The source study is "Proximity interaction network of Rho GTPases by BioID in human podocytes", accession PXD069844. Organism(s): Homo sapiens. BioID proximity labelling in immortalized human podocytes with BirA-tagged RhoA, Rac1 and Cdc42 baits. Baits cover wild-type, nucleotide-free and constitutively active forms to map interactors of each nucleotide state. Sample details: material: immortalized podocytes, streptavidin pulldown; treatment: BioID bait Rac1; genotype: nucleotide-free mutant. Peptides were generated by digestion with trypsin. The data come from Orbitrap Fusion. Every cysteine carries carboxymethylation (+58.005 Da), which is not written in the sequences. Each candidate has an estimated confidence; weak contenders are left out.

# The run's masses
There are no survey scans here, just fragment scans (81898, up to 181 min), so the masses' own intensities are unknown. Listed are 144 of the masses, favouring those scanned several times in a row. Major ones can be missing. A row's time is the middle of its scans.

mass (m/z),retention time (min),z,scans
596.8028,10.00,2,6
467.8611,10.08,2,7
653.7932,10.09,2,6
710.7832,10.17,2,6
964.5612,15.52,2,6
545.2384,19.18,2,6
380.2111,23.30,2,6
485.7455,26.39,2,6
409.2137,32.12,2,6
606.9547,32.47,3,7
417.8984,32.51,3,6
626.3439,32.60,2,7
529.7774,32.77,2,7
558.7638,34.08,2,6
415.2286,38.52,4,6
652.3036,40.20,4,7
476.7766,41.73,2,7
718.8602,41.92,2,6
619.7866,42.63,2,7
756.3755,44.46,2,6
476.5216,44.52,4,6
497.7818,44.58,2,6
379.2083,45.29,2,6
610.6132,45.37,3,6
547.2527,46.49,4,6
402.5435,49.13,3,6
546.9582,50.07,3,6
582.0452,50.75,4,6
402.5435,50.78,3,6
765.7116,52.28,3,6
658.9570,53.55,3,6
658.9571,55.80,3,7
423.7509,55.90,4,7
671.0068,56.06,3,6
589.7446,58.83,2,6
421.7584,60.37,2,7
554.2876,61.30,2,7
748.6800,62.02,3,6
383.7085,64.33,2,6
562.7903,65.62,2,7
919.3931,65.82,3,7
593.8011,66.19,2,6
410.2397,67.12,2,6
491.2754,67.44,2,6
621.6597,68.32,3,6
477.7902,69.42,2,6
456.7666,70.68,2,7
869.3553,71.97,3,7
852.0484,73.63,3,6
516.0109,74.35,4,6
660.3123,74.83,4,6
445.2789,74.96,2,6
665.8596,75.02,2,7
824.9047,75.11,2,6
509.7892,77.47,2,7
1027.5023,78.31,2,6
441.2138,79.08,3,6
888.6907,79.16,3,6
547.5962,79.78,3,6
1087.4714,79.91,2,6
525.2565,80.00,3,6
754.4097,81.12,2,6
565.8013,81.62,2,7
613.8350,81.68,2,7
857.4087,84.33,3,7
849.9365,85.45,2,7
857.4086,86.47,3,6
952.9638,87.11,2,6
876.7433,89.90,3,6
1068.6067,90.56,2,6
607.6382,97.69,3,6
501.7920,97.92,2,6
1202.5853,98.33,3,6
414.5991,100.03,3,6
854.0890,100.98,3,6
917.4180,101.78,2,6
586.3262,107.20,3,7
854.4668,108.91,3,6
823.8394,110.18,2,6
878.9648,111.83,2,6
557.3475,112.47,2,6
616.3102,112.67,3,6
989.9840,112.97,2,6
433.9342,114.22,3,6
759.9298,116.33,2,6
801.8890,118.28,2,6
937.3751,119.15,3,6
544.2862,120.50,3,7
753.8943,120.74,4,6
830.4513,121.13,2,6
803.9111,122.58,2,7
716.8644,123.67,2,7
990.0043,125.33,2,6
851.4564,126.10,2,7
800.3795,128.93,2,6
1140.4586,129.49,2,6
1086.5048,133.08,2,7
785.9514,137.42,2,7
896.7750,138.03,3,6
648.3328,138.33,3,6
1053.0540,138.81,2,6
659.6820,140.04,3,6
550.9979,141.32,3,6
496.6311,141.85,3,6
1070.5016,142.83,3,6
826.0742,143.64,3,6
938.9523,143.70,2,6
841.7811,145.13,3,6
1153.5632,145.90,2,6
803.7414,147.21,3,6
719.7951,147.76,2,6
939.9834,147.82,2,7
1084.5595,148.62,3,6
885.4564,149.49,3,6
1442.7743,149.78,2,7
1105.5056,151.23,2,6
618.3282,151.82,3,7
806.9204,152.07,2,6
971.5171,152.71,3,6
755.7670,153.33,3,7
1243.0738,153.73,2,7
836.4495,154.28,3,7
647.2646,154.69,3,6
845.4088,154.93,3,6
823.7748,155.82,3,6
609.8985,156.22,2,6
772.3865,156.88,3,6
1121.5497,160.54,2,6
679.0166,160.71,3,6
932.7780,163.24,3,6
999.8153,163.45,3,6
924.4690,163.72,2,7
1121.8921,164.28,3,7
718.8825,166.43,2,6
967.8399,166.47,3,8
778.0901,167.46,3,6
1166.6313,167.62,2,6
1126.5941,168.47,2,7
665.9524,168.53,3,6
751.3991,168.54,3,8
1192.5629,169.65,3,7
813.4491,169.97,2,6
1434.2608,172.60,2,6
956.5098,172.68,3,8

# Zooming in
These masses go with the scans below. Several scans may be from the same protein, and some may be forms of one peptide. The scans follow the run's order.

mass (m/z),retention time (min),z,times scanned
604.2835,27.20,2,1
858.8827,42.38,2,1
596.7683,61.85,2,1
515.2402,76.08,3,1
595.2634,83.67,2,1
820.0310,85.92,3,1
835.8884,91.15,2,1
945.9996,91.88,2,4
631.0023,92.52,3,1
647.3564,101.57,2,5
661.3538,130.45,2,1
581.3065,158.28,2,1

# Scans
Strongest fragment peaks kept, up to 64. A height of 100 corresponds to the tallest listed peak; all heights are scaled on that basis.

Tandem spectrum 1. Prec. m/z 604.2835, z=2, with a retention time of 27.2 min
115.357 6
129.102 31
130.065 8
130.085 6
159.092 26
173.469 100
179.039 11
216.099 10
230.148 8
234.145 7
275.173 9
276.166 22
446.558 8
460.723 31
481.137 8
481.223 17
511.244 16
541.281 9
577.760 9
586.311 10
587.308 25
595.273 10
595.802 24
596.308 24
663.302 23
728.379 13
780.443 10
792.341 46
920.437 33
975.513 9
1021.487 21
Interpreted peaks: y2 = 276.166; y5 = 663.302; y6 = 792.341; y7 = 920.437; y7^2 = 460.723; y8 = 1021.487; y8^2 = 511.244; prec-H2O^2 = 595.273; imm W = 159.092
Putative peptide: WTKEEEETR
Match confidence: 0.99
From: Inner nuclear membrane protein Man1 (LEMD3, Q9Y2U8)

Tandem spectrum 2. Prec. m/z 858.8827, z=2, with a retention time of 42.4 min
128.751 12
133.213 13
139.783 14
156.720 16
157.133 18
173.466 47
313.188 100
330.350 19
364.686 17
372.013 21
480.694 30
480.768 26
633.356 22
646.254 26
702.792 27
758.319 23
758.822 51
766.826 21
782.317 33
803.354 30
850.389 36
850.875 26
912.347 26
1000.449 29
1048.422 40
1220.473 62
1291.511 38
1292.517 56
Interpreted peaks: y7 = 782.317; y9 = 1048.422; y11 = 1220.473; y12 = 1291.511; y12^2 = 646.254; y13^2 = 702.792; y14^2 = 766.826; b3 = 313.188; y14-NH3^2 = 758.319; a2 = 157.133; prec-NH3^2 = 850.389; y12 13C = 1292.517
Putative peptide: LAQLAGDHECGSSSQR
Match confidence: 0.90
From: Inner nuclear membrane protein Man1 (LEMD3, Q9Y2U8)

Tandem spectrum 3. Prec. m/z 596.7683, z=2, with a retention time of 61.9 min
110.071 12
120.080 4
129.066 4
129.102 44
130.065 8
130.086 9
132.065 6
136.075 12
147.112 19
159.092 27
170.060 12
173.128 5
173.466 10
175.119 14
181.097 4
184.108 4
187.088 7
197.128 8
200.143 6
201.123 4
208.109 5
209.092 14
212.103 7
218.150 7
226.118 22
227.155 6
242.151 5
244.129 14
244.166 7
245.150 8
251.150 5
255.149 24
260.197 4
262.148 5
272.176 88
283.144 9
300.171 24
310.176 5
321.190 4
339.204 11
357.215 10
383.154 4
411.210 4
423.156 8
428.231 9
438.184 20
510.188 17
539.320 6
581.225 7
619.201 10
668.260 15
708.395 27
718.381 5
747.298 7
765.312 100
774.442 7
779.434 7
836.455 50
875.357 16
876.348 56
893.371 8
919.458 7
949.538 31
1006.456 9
Interpreted peaks: y1 = 147.112; y3 = 423.156; y4 = 510.188; y5 = 581.225; y6 = 668.260; y7 = 765.312; y8 = 893.371; y9 = 1006.456; b2 = 300.171; b3 = 428.231; y1-H2O = 129.102; y1-NH3 = 130.086; y2-H2O = 244.129; y7-H2O = 747.298; y8-H2O = 875.357; y8-NH3 = 876.348; y8-H2O^2 = 438.184; a2 = 272.176; int(QP) = 226.118; int(IQ) = 242.151; int(IQP) = 339.204; int(PSASCD) = 619.201; imm W = 159.092
Putative peptide: WIQPSASCDK
Match confidence: 0.99
From: Inner nuclear membrane protein Man1 (LEMD3, Q9Y2U8)

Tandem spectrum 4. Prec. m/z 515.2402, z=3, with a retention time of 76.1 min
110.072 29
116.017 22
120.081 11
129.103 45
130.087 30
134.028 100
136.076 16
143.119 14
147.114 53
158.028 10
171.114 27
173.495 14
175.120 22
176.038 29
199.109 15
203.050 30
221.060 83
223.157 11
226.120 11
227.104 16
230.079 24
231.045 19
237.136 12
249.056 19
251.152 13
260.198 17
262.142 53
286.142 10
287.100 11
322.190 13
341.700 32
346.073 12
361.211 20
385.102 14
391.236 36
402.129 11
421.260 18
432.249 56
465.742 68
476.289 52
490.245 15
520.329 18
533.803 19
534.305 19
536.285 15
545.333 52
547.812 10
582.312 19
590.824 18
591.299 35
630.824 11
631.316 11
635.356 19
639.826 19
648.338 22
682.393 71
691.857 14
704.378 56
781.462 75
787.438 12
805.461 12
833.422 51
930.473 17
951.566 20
Interpreted peaks: y1 = 147.114; y2 = 262.142; y3 = 361.211; y4 = 432.249; y5 = 545.333; y6 = 682.393; y6^2 = 341.700; y7 = 781.462; y7^2 = 391.236; y9 = 951.566; y9^2 = 476.289; y10^2 = 533.803; y11^2 = 590.824; y12^2 = 648.338; y13^2 = 691.857; b2 = 249.056; y1-H2O = 129.103; y1-NH3 = 130.087; y11-NH3^2 = 582.312; y12-NH3^2 = 639.826; b2-H2O = 231.045; b3-H2O = 346.073; a1 = 134.028; a2 = 221.060; int(GI-CO) = 143.119; int(GI) = 171.114; int(HI-CO) = 223.157; int(DN) = 230.079; int(VH) = 237.136; int(HI) = 251.152; int(DGI) = 286.142; int(NDG) = 287.100; int(HIA) = 322.190; int(DNDG) = 402.129; int(VHIA) = 421.260; imm H = 110.072; y10^2 13C = 534.305
Putative peptide: CSDNDGIVHIAVDK
Match confidence: 0.99
From: Inner nuclear membrane protein Man1 (LEMD3, Q9Y2U8)

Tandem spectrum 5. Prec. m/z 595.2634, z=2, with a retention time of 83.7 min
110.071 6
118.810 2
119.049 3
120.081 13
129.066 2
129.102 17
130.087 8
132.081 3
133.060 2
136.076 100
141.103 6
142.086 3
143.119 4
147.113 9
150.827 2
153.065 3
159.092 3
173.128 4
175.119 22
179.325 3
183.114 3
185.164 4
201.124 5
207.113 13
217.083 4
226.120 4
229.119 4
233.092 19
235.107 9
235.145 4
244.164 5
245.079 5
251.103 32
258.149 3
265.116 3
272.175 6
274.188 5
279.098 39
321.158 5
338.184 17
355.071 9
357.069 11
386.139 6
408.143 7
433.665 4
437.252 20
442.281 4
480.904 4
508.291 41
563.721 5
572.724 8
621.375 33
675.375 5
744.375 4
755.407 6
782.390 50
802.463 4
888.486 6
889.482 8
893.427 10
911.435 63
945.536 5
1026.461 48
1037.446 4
Interpreted peaks: y1 = 175.119; y2 = 338.184; y3 = 437.252; y4 = 508.291; y5 = 621.375; y6 = 782.390; y7 = 911.435; y8 = 1026.461; b2 = 279.098; b3 = 408.143; y2-NH3 = 321.158; y7-H2O = 893.427; a2 = 251.103; int(DE-CO) = 217.083; int(DE) = 245.079; imm Y = 136.076
Putative peptide: YDECLAVYR
Match confidence: 0.99
From: Signal recognition particle subunit SRP72 (SRP72, O76094)

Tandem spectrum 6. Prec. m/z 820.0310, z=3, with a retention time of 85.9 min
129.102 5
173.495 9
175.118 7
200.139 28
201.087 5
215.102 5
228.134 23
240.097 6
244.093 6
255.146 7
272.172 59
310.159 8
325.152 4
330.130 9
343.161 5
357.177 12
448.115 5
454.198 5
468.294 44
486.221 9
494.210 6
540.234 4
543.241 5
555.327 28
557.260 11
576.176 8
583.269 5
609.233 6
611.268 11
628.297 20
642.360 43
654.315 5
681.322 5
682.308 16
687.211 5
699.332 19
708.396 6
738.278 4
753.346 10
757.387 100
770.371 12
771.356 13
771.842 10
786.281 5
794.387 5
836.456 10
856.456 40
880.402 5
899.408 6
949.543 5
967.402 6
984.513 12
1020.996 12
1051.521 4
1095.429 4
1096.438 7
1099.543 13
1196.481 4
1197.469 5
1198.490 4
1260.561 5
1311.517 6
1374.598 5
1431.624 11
Interpreted peaks: y1 = 175.118; y2 = 272.172; y4 = 468.294; y5 = 555.327; y6 = 642.360; y7 = 757.387; y8 = 856.456; y9 = 984.513; y10 = 1099.543; y11 = 1260.561; y13 = 1374.598; y14 = 1431.624; b2 = 228.134; b3 = 357.177; b4 = 486.221; b5 = 557.260; b6 = 628.297; b7 = 699.332; b8 = 770.371; b9 = 899.408; y2-NH3 = 255.146; b5-NH3 = 540.234; b6-NH3 = 611.268; b7-H2O = 681.322; b7-NH3 = 682.308; b8-NH3 = 753.346; a2 = 200.139; int(EA) = 201.087; int(VD) = 215.102; int(DQ) = 244.093; int(EEA) = 330.130; int(DQV) = 343.161
Putative peptide: NLEEAAAAEQGGGCDQVDSSPVPR
Match confidence: 0.99
From: Inner nuclear membrane protein Man1 (LEMD3, Q9Y2U8)

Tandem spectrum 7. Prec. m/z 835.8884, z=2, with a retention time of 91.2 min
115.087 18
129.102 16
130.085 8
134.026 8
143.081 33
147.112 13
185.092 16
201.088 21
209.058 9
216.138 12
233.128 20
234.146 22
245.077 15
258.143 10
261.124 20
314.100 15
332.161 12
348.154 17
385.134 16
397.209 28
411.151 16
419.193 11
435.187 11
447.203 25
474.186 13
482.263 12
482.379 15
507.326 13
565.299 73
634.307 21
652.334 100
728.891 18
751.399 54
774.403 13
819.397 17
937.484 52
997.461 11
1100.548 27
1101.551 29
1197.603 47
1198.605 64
Interpreted peaks: y1 = 147.112; y2 = 234.146; y3 = 397.209; y5 = 565.299; y6 = 652.334; y7 = 751.399; y8 = 937.484; y9 = 1100.548; y10 = 1197.603; b2 = 143.081; b5 = 474.186; y1-H2O = 129.102; y1-NH3 = 130.085; y2-H2O = 216.138; y11-NH3^2 = 634.307; a2 = 115.087; int(SP) = 185.092; int(AE) = 201.088; int(PY-CO) = 233.128; int(ED) = 245.077; int(PY) = 261.124; int(PAY) = 332.161; int(SPAY) = 419.193; int(PYW) = 447.203; y9 13C = 1101.551; y10 13C = 1198.605
Putative peptide: AAEDSPYWVSPAYSK
Match confidence: 0.99
From: WD repeat-containing protein 70 (WDR70, Q9NW82)

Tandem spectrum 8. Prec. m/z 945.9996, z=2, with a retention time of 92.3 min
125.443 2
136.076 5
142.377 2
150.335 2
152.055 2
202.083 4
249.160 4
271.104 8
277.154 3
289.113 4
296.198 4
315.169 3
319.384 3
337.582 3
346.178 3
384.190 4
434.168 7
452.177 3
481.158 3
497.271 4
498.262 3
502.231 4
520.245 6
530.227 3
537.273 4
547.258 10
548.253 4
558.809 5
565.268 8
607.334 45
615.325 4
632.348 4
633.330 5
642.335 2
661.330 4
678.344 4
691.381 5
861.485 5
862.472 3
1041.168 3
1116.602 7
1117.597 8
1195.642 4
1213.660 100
Interpreted peaks: y7 = 691.381; y9 = 861.485; y12 = 1116.602; y12^2 = 558.809; y13 = 1213.660; y13^2 = 607.334; b2 = 277.154; b5 = 565.268; b6 = 678.344; y13-H2O = 1195.642; b3-H2O = 346.178; b5-H2O = 547.258; b6-NH3 = 661.330; a2 = 249.160; a5 = 537.273; int(SN) = 202.083; int(NSL) = 315.169; int(YSNS) = 452.177; int(PSAAVA) = 497.271; imm Y = 136.076; y12 13C = 1117.597
Putative peptide: IYSNSLPPSAAVAASSSLR
Match confidence: 0.90
From: Inner nuclear membrane protein Man1 (LEMD3, Q9Y2U8)

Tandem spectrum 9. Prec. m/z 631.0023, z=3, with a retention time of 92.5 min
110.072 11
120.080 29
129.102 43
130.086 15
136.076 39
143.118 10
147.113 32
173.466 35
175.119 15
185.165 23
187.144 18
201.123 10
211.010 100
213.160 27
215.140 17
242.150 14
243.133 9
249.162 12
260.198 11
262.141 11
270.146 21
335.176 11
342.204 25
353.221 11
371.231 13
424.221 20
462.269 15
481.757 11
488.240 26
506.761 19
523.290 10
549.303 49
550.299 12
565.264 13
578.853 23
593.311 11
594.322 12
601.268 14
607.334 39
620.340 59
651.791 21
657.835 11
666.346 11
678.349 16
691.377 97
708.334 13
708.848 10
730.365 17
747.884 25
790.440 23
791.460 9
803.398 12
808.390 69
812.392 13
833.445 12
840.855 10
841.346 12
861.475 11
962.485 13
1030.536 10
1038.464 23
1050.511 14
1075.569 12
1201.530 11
Same neutral mass as scan 8, in a different charge state and at about the same time. Shared peaks include that scan's b5, b6, y7, y9 and y13^2.
Interpreted peaks: y1 = 175.119; y4 = 462.269; y5 = 549.303; y6 = 620.340; y7 = 691.377; y8 = 790.440; y9 = 861.475; y13^2 = 607.334; y18^3 = 593.311; b5 = 565.264; b6 = 678.349; y12-NH3^2 = 550.299; a2 = 249.162; int(AAV) = 242.150; int(PPSAA) = 424.221; int(PPSAAV) = 523.290; imm Y = 136.076
Putative peptide: IYSNSLPPSAAVAASSSLR
Match confidence: 0.99
From: Inner nuclear membrane protein Man1 (LEMD3, Q9Y2U8)

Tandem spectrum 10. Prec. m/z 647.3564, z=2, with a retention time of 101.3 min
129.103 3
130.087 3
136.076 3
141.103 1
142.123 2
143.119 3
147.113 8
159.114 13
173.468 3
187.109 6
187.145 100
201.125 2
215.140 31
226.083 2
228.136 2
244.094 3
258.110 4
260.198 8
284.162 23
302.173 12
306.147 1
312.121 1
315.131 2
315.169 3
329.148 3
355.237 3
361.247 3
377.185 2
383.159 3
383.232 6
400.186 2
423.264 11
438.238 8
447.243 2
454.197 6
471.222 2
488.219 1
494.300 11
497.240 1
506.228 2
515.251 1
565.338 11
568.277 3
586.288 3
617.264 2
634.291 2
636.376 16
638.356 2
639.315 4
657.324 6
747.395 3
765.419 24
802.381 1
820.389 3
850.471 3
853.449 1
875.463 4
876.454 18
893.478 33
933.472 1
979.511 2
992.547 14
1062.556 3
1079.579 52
Interpreted peaks: y1 = 147.113; y2 = 260.198; y3 = 423.264; y4 = 494.300; y5 = 565.338; y6 = 636.376; y7 = 765.419; y8 = 893.478; y8^2 = 447.243; y9 = 992.547; y10 = 1079.579; b2 = 215.140; b3 = 302.173; y1-H2O = 129.103; y1-NH3 = 130.087; y8-H2O = 875.463; y8-NH3 = 876.454; y8-H2O^2 = 438.238; y10-NH3 = 1062.556; b3-H2O = 284.162; b4-H2O = 383.232; b9-H2O = 853.449; a2 = 187.145; prec-H2O^2 = 638.356; int(SV-CO) = 159.114; int(SV) = 187.109; int(LS) = 201.125; int(VQ) = 228.136; int(QE) = 258.110; int(AAY) = 306.147; int(SVQ) = 315.169; int(QEA) = 329.148; int(AAAY) = 377.185; int(QEAA) = 400.186; imm Y = 136.076
Putative peptide: TLSVQEAAAYLK
Match confidence: 0.99
From: Inner nuclear membrane protein Man1 (LEMD3, Q9Y2U8)

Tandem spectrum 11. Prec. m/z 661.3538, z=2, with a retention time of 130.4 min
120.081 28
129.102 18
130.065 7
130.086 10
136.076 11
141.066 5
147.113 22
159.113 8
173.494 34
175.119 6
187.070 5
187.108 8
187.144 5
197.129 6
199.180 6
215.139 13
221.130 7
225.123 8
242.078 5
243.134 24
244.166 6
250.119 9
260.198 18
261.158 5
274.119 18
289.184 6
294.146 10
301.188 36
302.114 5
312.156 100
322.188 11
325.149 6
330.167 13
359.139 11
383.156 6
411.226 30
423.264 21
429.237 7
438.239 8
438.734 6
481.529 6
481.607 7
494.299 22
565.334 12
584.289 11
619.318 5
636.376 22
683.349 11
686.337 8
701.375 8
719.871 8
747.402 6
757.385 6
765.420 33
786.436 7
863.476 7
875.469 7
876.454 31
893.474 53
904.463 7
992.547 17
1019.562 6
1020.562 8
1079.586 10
Against scan 10, this peptide measures about 27.99 Da heavier. Recurring here: that scan's y3, y4, y5, y6, y7, y8, y9 and y10. Moved by the same mass: scan 10's b2 to 243.134, b3 to 330.167.
Interpreted peaks: y1 = 147.113; y2 = 260.198; y3 = 423.264; y4 = 494.299; y5 = 565.334; y6 = 636.376; y7 = 765.420; y8 = 893.474; y9 = 992.547; y10 = 1079.586; b2 = 243.134; b3 = 330.167; b4 = 429.237; b6 = 686.337; b7 = 757.385; y1-H2O = 129.102; y1-NH3 = 130.086; y7-H2O = 747.402; y8-H2O = 875.469; y8-NH3 = 876.454; y8-H2O^2 = 438.239; y8-NH3^2 = 438.734; b2-H2O = 225.123; b3-H2O = 312.156; b4-H2O = 411.226; a2 = 215.139; int(SV-CO) = 159.113; int(SV) = 187.108; imm Y = 136.076
Putative peptide: [Formyl]-TLSVQEAAAYLK
Match confidence: 0.85
From: Inner nuclear membrane protein Man1 (LEMD3, Q9Y2U8)

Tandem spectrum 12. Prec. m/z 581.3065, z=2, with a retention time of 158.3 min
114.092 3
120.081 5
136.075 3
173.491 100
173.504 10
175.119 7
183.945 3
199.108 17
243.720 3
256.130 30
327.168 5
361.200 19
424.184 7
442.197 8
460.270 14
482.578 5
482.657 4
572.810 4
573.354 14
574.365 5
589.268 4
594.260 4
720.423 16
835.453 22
Interpreted peaks: y1 = 175.119; y2 = 361.200; y3 = 460.270; y4 = 573.354; y5 = 720.423; y6 = 835.453; b2 = 199.108; b3 = 256.130; b4 = 327.168; b5 = 442.197; b6 = 589.268; b5-H2O = 424.184; a1 = 114.092; imm F = 120.081
Putative peptide: [Formyl]-IGGADFLVWR
Match confidence: 0.85
From: Inner nuclear membrane protein Man1 (LEMD3, Q9Y2U8)

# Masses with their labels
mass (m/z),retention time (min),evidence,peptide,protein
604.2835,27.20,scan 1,WTKEEEETR,LEMD3
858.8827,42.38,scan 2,LAQLAGDHECGSSSQR,LEMD3
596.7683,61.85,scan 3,WIQPSASCDK,LEMD3
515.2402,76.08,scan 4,CSDNDGIVHIAVDK,LEMD3
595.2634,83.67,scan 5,YDECLAVYR,SRP72
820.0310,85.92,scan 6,NLEEAAAAEQGGGCDQVDSSPVPR,LEMD3
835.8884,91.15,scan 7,AAEDSPYWVSPAYSK,WDR70
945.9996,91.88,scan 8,IYSNSLPPSAAVAASSSLR,LEMD3
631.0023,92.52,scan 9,IYSNSLPPSAAVAASSSLR,LEMD3
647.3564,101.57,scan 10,TLSVQEAAAYLK,LEMD3
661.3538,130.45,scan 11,[Formyl]-TLSVQEAAAYLK,LEMD3
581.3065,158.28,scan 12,[Formyl]-IGGADFLVWR,LEMD3

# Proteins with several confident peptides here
- Scans 1, 2, 3, 4, 6, 8, 9, 10, 11 and 12: 8 peptides of Inner nuclear membrane protein Man1 (LEMD3, Q9Y2U8). These scans cover residues 333-356, 405-423, 538-565, 656-664, 737-756 and 814-827 of its 911 residues.